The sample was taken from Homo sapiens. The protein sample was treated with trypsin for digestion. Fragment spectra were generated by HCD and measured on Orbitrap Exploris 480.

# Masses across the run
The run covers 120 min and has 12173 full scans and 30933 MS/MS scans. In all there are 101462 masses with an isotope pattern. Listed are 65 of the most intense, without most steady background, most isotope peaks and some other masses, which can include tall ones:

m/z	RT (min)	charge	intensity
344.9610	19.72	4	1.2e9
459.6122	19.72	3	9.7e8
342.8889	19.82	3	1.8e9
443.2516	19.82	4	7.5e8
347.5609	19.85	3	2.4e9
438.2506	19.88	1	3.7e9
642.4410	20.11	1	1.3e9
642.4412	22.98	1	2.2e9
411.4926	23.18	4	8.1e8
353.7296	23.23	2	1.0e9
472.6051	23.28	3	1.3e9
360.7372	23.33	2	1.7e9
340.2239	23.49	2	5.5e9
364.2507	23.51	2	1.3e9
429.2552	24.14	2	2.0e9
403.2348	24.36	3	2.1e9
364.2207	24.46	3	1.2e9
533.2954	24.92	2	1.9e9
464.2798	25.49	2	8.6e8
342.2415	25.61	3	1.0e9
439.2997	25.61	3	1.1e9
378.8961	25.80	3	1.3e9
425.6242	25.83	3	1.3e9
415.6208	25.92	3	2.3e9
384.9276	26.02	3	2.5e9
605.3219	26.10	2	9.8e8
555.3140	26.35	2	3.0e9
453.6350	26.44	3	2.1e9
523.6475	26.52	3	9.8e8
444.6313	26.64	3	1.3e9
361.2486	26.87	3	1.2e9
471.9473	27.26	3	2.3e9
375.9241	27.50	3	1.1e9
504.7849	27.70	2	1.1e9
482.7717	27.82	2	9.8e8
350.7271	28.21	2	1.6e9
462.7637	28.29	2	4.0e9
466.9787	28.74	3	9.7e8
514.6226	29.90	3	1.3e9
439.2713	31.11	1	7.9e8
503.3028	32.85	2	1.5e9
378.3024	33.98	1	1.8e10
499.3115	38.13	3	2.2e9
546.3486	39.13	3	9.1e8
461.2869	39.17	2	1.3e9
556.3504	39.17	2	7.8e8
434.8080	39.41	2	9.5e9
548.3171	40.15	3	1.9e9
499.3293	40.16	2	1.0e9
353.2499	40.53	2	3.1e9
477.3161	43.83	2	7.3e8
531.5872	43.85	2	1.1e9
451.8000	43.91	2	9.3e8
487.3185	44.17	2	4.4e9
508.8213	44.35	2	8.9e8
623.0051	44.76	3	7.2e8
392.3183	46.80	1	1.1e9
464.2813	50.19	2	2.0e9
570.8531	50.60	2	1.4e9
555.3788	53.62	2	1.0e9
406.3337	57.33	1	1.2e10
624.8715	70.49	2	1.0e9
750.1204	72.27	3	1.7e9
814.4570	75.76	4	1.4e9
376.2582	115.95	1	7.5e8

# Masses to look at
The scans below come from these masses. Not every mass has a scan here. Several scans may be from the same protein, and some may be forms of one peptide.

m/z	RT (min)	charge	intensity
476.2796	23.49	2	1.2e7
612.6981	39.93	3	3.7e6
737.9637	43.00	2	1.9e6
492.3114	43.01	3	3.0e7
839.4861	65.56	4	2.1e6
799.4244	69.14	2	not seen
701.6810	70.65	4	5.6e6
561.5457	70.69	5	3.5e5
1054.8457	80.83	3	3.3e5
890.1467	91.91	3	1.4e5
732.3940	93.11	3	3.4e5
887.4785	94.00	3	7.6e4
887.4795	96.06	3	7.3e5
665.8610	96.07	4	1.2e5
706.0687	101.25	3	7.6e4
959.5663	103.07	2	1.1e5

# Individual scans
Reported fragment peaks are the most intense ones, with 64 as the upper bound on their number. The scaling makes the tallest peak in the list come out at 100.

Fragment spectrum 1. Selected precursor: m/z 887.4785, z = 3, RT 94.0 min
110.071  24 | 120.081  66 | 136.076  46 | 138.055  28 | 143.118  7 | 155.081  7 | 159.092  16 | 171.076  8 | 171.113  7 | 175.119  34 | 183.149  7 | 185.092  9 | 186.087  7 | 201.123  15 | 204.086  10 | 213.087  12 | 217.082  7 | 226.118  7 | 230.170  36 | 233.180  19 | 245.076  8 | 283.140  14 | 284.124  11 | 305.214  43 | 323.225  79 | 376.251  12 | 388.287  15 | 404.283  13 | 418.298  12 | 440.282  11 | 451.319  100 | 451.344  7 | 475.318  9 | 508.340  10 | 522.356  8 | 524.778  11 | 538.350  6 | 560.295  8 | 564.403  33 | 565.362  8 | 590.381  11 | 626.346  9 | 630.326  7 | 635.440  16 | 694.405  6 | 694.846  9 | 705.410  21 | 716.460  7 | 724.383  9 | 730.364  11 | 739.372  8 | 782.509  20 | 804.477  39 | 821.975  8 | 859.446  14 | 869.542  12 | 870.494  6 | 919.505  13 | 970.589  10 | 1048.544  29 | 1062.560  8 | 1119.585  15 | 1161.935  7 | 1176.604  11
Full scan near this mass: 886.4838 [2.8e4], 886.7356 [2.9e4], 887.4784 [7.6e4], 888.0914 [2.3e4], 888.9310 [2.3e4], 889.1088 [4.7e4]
Marked peaks:
| m/z | ion |
|---|---|
| 451.319 | y1 +K(tmtpro) |
| 564.403 | y2 +I |
| 635.440 | y3 +A |
| 782.509 | y4 +F |
| 869.542 | y5 +S |
| 970.589 | y6 +T |
| 376.251 | b1 +(tmtpro)-A |
| 590.381 | b3 +TL |
| 705.410 | b4 +D |
| 804.477 | b5 +V |
| 919.505 | b6 +D |
| 1048.544 | b7 +E |
| 1119.585 | b8 +A |
| 1176.604 | b9 +G |
| 120.081 | Imm-F |
| 305.214 | intact tag |
First choice: (tmtpro)-ATLDVDEAGTEAAAATSFAIK(tmtpro) (confidence 99%)
Protein: Kallistatin (SERPINA4, P29622)

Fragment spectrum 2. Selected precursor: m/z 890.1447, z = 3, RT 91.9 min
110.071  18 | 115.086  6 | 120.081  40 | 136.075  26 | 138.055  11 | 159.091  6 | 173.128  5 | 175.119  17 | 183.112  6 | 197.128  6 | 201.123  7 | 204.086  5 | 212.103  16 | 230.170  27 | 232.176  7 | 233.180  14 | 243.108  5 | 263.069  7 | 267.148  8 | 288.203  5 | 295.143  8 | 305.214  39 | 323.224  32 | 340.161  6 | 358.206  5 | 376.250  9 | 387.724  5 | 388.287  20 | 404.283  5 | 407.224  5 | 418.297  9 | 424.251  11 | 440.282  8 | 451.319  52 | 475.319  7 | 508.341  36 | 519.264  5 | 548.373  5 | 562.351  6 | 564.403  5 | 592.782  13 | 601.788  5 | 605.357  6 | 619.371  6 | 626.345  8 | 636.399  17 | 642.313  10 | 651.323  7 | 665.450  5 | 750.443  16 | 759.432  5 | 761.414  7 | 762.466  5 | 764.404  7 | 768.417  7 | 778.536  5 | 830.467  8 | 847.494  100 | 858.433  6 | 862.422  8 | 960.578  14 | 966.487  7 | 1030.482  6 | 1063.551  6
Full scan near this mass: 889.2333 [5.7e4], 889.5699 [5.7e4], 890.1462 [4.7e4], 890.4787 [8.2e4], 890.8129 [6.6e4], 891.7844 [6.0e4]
Marked peaks:
| m/z | ion |
|---|---|
| 451.319 | y1 +K(tmtpro) |
| 508.341 | y2 +G |
| 636.399 | y3 +Q |
| 750.443 | y4 +N |
| 847.494 | y5 +P |
| 424.251 | y5^2 |
| 960.578 | y6 +L |
| 263.069 | b2 +M(ox)D |
| 858.433 | b4 +YK(tmtpro) |
| 1030.482 | b6 +GD |
| 601.788 | b8^2 +AT |
| 651.323 | b9^2 +V |
| 619.371 | y3-17 |
| 830.467 | y5-17 |
| 966.487 | b6-64 |
| 592.782 | b8-18^2 |
| 642.313 | b9-18^2 |
| 173.128 | int. TV-28 |
| 183.112 | int. TV-18 |
| 201.123 | int. TV |
| 212.103 | int. PN |
| 243.108 | int. NQ |
| 267.148 | int. FF-28 |
| 295.143 | int. FF |
| 340.161 | int. PNQ |
| 605.357 | int. K(tmtpro)GD |
| 768.417 | int. DYK(tmtpro)G |
| 120.081 | Imm-F |
| 136.075 | Imm-Y |
| 305.214 | intact tag |
First choice: M(ox)DYK(tmtpro)GDATVFFILPNQGK(tmtpro) (confidence 99%)
Protein: Kallistatin (SERPINA4, P29622)

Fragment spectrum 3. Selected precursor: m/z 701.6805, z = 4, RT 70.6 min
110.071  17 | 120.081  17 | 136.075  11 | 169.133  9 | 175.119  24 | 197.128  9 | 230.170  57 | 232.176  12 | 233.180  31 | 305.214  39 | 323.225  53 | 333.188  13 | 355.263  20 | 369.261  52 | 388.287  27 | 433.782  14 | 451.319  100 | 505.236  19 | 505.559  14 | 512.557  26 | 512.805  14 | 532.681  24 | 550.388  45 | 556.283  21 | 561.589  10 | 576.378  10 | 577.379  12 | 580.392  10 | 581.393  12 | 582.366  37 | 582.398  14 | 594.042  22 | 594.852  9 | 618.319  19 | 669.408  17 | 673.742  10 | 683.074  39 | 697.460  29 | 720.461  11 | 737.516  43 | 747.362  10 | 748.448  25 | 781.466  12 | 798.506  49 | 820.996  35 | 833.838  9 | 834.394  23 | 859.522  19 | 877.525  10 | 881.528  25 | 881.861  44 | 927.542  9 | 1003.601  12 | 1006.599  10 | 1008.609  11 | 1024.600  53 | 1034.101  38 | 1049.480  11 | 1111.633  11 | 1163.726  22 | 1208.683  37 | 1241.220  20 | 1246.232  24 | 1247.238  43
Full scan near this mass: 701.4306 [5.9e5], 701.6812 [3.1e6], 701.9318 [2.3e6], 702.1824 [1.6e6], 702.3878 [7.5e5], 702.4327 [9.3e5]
Marked peaks:
| m/z | ion |
|---|---|
| 451.319 | y1 +K(tmtpro) |
| 550.388 | y2 +V |
| 697.460 | y3 +F |
| 798.506 | y4 +T |
| 927.542 | y5 +E |
| 1024.600 | y6 +P |
| 512.805 | y6^2 |
| 1111.633 | y7 +S |
| 1208.683 | y8 +P |
| 820.996 | y9^2 +K(tmtpro) |
| 1034.101 | y13^2 |
| 737.516 | b1 +(tmtpro)-K(tmtpro) |
| 369.261 | b1^2 |
| 1163.726 | b5 |
| 582.366 | b5^2 |
| 532.681 | b6^3 +K(tmtpro) |
| 594.042 | b8^3 +PS |
| 1003.601 | b10^2 +PE |
| 669.408 | b10^3 |
| 859.522 | int. PTLDK(tmtpro) |
| 120.081 | Imm-F |
| 305.214 | intact tag |
First choice: (tmtpro)-K(tmtpro)PTLDK(tmtpro)PSPETFVK(tmtpro) (confidence 99%)
Protein: Very-long-chain 3-oxoacyl-CoA reductase (HSD17B12, Q53GQ0)

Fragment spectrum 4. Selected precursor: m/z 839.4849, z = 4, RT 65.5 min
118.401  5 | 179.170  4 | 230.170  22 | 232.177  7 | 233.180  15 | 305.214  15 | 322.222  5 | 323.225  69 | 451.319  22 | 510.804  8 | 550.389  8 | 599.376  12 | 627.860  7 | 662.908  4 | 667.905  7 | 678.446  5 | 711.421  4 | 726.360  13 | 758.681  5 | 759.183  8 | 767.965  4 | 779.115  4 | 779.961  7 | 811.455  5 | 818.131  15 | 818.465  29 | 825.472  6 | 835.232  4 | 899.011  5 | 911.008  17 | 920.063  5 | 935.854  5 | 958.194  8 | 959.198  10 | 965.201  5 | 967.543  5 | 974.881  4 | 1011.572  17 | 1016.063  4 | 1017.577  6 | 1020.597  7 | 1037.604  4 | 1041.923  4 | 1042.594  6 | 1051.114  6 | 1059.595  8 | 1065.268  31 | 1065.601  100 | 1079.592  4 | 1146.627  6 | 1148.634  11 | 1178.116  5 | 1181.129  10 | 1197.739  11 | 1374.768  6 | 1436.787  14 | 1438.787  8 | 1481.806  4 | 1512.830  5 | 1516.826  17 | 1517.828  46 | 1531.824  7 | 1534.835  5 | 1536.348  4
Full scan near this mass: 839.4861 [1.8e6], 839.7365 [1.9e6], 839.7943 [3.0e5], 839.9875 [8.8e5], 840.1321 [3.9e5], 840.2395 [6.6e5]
Marked peaks: nothing assigned
First choice: not identified

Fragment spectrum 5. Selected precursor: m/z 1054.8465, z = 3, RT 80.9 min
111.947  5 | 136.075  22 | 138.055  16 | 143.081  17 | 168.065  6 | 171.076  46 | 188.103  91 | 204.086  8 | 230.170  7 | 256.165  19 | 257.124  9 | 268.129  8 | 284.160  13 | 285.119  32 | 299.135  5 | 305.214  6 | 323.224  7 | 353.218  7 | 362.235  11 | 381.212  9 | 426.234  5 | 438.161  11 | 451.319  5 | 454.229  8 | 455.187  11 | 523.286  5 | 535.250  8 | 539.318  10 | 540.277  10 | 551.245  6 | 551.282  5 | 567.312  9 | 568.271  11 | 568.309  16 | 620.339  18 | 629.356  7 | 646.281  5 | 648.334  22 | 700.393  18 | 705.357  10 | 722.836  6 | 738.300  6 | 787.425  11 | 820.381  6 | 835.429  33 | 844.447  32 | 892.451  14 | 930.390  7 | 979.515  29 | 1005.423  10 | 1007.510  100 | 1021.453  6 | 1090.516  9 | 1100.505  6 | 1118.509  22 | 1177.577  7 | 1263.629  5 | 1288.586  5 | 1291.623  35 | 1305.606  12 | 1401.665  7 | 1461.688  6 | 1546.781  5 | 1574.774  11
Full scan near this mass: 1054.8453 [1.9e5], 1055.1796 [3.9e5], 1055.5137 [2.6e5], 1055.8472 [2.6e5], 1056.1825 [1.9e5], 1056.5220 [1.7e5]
Marked peaks: nothing assigned
First choice: unassigned

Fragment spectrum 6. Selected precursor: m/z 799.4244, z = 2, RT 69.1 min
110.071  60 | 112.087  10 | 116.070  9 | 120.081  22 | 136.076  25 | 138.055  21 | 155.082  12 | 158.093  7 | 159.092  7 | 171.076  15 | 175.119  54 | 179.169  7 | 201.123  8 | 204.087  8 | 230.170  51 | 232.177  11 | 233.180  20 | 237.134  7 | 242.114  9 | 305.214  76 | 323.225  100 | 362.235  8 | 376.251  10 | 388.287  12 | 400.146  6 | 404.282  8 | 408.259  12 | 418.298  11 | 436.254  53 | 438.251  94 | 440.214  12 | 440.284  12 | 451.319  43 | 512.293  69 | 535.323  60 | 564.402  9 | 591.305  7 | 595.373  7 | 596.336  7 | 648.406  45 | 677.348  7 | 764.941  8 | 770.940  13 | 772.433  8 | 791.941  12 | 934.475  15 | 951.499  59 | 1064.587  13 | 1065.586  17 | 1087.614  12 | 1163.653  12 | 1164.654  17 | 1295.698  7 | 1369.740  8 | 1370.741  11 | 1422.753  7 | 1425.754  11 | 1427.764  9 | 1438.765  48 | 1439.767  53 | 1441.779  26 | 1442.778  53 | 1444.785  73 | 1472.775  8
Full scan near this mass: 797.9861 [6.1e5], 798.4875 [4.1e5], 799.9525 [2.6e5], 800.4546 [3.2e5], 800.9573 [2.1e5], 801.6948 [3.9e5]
Marked peaks: nothing assigned
First choice: unassigned

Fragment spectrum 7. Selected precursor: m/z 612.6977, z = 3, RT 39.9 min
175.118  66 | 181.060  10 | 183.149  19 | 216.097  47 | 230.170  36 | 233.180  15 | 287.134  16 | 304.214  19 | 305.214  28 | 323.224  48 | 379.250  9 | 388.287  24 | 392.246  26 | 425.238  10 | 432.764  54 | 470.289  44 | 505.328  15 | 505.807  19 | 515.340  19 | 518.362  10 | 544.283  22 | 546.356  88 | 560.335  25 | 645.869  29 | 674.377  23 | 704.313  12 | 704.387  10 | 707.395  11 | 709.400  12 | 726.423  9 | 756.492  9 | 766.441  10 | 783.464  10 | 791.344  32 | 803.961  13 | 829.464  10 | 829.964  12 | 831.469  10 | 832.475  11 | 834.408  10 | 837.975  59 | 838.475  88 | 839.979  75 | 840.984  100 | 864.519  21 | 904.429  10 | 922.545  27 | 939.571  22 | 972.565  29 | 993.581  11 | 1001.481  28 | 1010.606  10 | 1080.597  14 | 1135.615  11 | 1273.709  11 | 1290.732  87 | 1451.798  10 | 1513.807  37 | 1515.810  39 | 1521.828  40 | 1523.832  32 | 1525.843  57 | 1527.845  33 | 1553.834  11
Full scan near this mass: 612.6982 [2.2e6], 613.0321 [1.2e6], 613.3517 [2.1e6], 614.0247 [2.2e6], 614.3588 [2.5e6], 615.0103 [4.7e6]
Marked peaks:
| m/z | ion |
|---|---|
| 175.118 | y1 +R |
| 304.214 | y2^2 +K(tmtpro) |
| 864.519 | y4 +QE |
| 432.764 | y4^2 |
| 1080.597 | y6 +TD |
| 1290.732 | y8 +PL |
| 645.869 | y8^2 |
| 546.356 | b2 +(ac)-AK(tmtpro) |
| 756.492 | b4 +PL |
| 972.565 | b6 +TD |
| 1273.709 | y8-17 |
| 518.362 | a2 |
| 305.214 | intact tag |
First choice: (ac)-AK(tmtpro)PLTDQEK(tmtpro)R (confidence 99%)
Protein: Glycogen phosphorylase, liver form (PYGL, P06737)

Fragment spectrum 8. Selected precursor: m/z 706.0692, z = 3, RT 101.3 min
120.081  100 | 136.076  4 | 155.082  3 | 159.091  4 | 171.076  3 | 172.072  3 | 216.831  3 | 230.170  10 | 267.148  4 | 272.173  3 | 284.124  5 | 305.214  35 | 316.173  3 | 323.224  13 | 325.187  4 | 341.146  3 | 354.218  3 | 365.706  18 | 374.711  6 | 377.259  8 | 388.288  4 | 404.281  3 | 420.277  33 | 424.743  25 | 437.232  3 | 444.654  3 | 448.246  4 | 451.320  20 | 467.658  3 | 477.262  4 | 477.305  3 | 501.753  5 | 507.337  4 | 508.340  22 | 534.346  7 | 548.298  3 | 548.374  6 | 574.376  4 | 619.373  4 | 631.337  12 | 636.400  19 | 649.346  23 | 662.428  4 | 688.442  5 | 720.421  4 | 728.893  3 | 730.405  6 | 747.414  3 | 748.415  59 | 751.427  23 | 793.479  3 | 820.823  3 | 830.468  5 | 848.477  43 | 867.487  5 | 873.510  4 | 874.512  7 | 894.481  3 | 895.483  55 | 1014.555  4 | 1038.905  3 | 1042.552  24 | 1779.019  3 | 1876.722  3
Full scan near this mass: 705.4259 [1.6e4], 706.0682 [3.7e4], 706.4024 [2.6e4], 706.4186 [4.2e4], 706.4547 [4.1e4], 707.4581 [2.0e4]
Relative to scan 2, the neutral mass is about 552.23 Da lighter. The peaks in common include scan 2's y1, y2 and y3.
Marked peaks:
| m/z | ion |
|---|---|
| 451.320 | y1 +K(tmtpro) |
| 508.340 | y2 +G |
| 636.400 | y3 +Q |
| 751.427 | y4 +N(deam) |
| 848.477 | y5 +P |
| 424.743 | y5^2 |
| 477.262 | b2 +(tmtpro)-GD |
| 548.298 | b3 +A |
| 649.346 | b4 +T |
| 748.415 | b5 +V |
| 895.483 | b6 +F |
| 1042.552 | b7 +F |
| 619.373 | y3-17 |
| 631.337 | b4-18 |
| 730.405 | b5-18 |
| 720.421 | a5 |
| 867.487 | a6 |
| 1014.555 | a7 |
| 341.146 | int. PN(deam)Q |
| 120.081 | Imm-F |
| 305.214 | intact tag |
First choice: (tmtpro)-GDATVFFILPN(deam)QGK(tmtpro) (confidence 90%)
Protein: Kallistatin (SERPINA4, P29622)

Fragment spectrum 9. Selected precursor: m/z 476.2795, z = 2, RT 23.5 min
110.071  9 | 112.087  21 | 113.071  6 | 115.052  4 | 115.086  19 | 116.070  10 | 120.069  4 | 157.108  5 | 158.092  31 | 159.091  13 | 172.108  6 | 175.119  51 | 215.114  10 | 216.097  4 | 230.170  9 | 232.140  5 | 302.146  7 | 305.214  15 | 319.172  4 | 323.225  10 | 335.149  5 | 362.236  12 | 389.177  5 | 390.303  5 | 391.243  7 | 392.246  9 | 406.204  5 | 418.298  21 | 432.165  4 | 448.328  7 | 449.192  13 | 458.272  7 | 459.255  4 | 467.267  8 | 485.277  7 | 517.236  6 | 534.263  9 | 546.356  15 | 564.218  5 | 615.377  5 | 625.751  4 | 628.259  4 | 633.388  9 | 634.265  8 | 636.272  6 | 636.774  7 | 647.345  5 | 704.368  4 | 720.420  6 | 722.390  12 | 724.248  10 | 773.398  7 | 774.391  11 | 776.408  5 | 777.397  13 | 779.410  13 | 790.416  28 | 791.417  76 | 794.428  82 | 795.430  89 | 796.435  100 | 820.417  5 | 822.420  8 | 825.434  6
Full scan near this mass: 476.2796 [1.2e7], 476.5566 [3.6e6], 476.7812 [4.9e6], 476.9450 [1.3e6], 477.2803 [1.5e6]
Marked peaks:
| m/z | ion |
|---|---|
| 175.119 | y1 +R |
| 232.140 | y2 +G |
| 319.172 | y3 +S |
| 406.204 | y4 +S |
| 534.263 | y6 +AG |
| 418.298 | b1 +(tmtpro)-L |
| 546.356 | b3 +AG |
| 633.388 | b4 +S |
| 720.420 | b5 +S |
| 157.108 | y1-18 |
| 158.092 | y1-17 |
| 215.114 | y2-17 |
| 302.146 | y3-17 |
| 389.177 | y4-17 |
| 517.236 | y6-17 |
| 615.377 | b4-18 |
| 390.303 | a1 |
| 216.097 | int. AGS |
| 112.087 | Imm-R-17 |
| 305.214 | intact tag |
First choice: (tmtpro)-LAGSSGR (confidence 95%)
Protein: Plakophilin-2 (PKP2, Q99959)

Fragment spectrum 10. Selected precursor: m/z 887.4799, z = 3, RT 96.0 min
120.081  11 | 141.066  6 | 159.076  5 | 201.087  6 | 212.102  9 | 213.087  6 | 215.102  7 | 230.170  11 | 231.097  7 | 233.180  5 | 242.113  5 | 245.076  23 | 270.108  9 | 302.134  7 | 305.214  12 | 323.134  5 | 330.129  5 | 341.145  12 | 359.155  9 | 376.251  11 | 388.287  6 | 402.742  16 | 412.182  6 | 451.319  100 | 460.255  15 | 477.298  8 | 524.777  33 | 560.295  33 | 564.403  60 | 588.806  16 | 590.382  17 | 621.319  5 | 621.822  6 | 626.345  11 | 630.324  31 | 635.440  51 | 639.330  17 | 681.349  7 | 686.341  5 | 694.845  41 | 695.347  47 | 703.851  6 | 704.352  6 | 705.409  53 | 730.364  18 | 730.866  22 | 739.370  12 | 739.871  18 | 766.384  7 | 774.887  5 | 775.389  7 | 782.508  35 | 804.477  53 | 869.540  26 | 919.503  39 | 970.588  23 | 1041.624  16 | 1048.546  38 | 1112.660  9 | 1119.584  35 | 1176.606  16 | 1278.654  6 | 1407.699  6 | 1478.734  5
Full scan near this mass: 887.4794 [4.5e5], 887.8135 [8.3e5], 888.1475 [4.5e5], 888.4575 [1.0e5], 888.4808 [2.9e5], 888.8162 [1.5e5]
The same precursor as scan 1, but 2 min later. The peaks in common include that scan's b8, b9, y1, y2, y3, y4, y5 and y6.
Marked peaks:
| m/z | ion |
|---|---|
| 451.319 | y1 +K(tmtpro) |
| 564.403 | y2 +I |
| 635.440 | y3 +A |
| 782.508 | y4 +F |
| 869.540 | y5 +S |
| 970.588 | y6 +T |
| 1041.624 | y7 +A |
| 1112.660 | y8 +A |
| 376.251 | b1 +(tmtpro)-A |
| 477.298 | b2 +T |
| 590.382 | b3 +L |
| 705.409 | b4 +D |
| 804.477 | b5 +V |
| 919.503 | b6 +D |
| 1048.546 | b7 +E |
| 1119.584 | b8 +A |
| 1176.606 | b9 +G |
| 141.066 | int. GT-18 |
| 159.076 | int. GT |
| 201.087 | int. EA |
| 213.087 | int. TE-18 |
| 215.102 | int. DV |
| 231.097 | int. TE |
| 245.076 | int. DE |
| 302.134 | int. TEA |
| 330.129 | int. DVD |
| 359.155 | int. EAGT |
| 120.081 | Imm-F |
| 305.214 | intact tag |
First choice: (tmtpro)-ATLDVDEAGTEAAAATSFAIK(tmtpro) (confidence 99%)
Protein: Kallistatin (SERPINA4, P29622)

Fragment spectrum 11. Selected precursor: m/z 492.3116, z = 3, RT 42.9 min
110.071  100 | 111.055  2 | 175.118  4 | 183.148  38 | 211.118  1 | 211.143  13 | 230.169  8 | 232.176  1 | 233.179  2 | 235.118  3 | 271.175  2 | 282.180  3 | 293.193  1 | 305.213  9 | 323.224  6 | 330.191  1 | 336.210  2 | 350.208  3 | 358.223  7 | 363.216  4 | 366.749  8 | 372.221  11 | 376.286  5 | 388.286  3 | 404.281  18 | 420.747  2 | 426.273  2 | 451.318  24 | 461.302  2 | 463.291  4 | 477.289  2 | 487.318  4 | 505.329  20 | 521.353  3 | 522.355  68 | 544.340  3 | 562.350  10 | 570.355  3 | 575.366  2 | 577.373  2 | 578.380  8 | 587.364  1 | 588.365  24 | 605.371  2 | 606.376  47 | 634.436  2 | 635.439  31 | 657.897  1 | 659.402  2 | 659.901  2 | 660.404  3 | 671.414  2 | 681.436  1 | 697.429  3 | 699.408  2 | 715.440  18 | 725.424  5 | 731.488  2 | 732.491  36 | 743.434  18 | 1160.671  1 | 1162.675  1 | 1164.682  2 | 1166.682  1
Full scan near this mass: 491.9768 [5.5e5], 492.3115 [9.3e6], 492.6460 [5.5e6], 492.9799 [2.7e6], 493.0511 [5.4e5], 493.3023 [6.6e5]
Marked peaks:
| m/z | ion |
|---|---|
| 451.318 | y1 +K(tmtpro) |
| 522.355 | y2 +A |
| 635.439 | y3 +L |
| 732.491 | y4 +P |
| 366.749 | y4^2 |
| 404.281 | b1 +(tmtpro)-V |
| 505.329 | b2 +T |
| 606.376 | b3 +T |
| 743.434 | b4 +H |
| 372.221 | b4^2 |
| 420.747 | b5^2 +P |
| 477.289 | b6^2 +L |
| 487.318 | b2-18 |
| 588.365 | b3-18 |
| 725.424 | b4-18 |
| 363.216 | b4-18^2 |
| 376.286 | a1 |
| 578.380 | a3 |
| 715.440 | a4 |
| 183.148 | int. PL-28 |
| 211.143 | int. PL |
| 235.118 | int. HP |
| 282.180 | int. PLA |
| 110.071 | Imm-H |
| 305.213 | intact tag |
First choice: (tmtpro)-VTTHPLAK(tmtpro) (confidence 99%)
Protein: Parkinson disease protein 7 (PARK7, Q99497)

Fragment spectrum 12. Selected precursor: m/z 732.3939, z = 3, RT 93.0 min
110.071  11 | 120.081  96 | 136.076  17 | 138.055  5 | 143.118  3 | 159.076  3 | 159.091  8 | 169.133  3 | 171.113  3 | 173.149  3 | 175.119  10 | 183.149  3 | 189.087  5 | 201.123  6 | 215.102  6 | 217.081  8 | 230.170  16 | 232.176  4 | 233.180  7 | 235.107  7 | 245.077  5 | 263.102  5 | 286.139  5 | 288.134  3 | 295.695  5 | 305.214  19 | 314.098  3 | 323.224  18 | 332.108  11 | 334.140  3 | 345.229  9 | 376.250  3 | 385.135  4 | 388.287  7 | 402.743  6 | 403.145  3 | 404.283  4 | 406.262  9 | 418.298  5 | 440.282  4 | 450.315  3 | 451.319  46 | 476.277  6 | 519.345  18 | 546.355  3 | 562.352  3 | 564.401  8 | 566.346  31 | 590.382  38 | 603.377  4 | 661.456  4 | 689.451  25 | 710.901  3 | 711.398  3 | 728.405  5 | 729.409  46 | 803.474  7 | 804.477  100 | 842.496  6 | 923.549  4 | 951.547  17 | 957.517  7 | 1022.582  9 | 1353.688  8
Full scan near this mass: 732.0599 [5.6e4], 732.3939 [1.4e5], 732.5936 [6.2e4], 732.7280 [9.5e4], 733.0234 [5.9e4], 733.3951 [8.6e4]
Marked peaks:
| m/z | ion |
|---|---|
| 451.319 | y1 +K(tmtpro) |
| 566.346 | y2 +D |
| 729.409 | y3 +Y |
| 842.496 | y4 +I |
| 957.517 | y5 +D |
| 406.262 | b1 +(tmtpro)-T |
| 519.345 | b2 +I |
| 590.382 | b3 +A |
| 689.451 | b4 +V |
| 804.477 | b5 +D |
| 951.547 | b6 +F |
| 1022.582 | b7 +A |
| 1353.688 | b10 +SED |
| 711.398 | y3-18 |
| 661.456 | a4 |
| 923.549 | a6 |
| 143.118 | int. AV-28 |
| 159.076 | int. AS |
| 171.113 | int. AV |
| 189.087 | int. SE-28 |
| 215.102 | int. VD |
| 217.081 | int. SE |
| 235.107 | int. DF-28 |
| 245.077 | int. ED |
| 263.102 | int. DF |
| 286.139 | int. AVD |
| 314.098 | int. SED-18 |
| 332.108 | int. SED |
| 334.140 | int. DFA |
| 403.145 | int. ASED |
| 120.081 | Imm-F |
| 136.076 | Imm-Y |
| 305.214 | intact tag |
First choice: (tmtpro)-TIAVDFASEDIYDK(tmtpro) (confidence 99%)
Protein: Very-long-chain 3-oxoacyl-CoA reductase (HSD17B12, Q53GQ0)

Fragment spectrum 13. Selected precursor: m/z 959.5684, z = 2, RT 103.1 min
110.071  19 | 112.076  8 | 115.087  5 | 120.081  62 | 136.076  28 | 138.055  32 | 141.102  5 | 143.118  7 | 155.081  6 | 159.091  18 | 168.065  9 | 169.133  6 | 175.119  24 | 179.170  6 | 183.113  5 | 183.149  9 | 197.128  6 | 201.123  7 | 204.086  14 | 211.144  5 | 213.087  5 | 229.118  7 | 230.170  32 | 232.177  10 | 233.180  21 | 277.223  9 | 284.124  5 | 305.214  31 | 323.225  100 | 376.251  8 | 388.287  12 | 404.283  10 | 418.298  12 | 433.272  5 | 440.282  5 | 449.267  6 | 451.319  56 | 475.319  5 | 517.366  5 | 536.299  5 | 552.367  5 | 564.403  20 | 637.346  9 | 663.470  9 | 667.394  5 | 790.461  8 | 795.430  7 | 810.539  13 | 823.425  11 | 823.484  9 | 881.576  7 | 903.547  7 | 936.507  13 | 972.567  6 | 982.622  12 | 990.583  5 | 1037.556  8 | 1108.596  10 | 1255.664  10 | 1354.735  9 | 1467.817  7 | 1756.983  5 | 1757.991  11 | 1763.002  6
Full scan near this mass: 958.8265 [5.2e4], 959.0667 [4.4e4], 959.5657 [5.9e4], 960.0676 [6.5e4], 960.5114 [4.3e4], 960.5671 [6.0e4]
Marked peaks:
| m/z | ion |
|---|---|
| 451.319 | y1 +K(tmtpro) |
| 564.403 | y2 +L |
| 663.470 | y3 +V |
| 810.539 | y4 +F |
| 881.576 | y5 +A |
| 982.622 | y6 +T |
| 449.267 | b2 +(tmtpro)-GS |
| 536.299 | b3 +S |
| 637.346 | b4 +T |
| 823.425 | b5 +W |
| 936.507 | b6 +L |
| 1037.556 | b7 +T |
| 1108.596 | b8 +A |
| 1255.664 | b9 +F |
| 1354.735 | b10 +V |
| 1467.817 | b11 +L |
| 795.430 | a5 |
| 120.081 | Imm-F |
| 159.091 | Imm-W |
| 305.214 | intact tag |
First choice: (tmtpro)-GSSTWLTAFVLK(tmtpro) (confidence 99%)
Protein: Complement C4-B (C4B, P0C0L5)

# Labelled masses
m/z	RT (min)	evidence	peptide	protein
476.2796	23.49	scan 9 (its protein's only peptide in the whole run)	(tmtpro)-LAGSSGR	PKP2 (rests on one peptide)
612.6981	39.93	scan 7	(ac)-AK(tmtpro)PLTDQEK(tmtpro)R	PYGL
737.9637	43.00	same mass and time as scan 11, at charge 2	(tmtpro)-VTTHPLAK(tmtpro)	PARK7
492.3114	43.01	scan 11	(tmtpro)-VTTHPLAK(tmtpro)	PARK7
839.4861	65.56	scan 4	no label	-
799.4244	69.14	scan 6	no label	-
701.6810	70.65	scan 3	(tmtpro)-K(tmtpro)PTLDK(tmtpro)PSPETFVK(tmtpro)	HSD17B12
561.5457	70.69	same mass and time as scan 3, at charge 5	(tmtpro)-K(tmtpro)PTLDK(tmtpro)PSPETFVK(tmtpro)	HSD17B12
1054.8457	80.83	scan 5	no label	-
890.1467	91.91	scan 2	M(ox)DYK(tmtpro)GDATVFFILPNQGK(tmtpro)	SERPINA4
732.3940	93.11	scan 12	(tmtpro)-TIAVDFASEDIYDK(tmtpro)	HSD17B12
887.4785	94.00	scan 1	(tmtpro)-ATLDVDEAGTEAAAATSFAIK(tmtpro)	SERPINA4
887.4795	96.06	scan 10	(tmtpro)-ATLDVDEAGTEAAAATSFAIK(tmtpro)	SERPINA4
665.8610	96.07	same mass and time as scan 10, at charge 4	(tmtpro)-ATLDVDEAGTEAAAATSFAIK(tmtpro)	SERPINA4
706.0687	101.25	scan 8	(tmtpro)-GDATVFFILPN(deam)QGK(tmtpro)	SERPINA4
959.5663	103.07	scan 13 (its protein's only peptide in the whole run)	(tmtpro)-GSSTWLTAFVLK(tmtpro)	C4B (rests on one peptide)

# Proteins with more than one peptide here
- Scans 1, 2, 8 and 10: 3 peptides of Kallistatin (SERPINA4, P29622). These scans cover residues 268-285 and 366-386 of its 427 residues.
- Scans 3 and 12: 2 peptides of Very-long-chain 3-oxoacyl-CoA reductase (HSD17B12, Q53GQ0). These scans cover residues 104-117 and 244-257 of its 312 residues.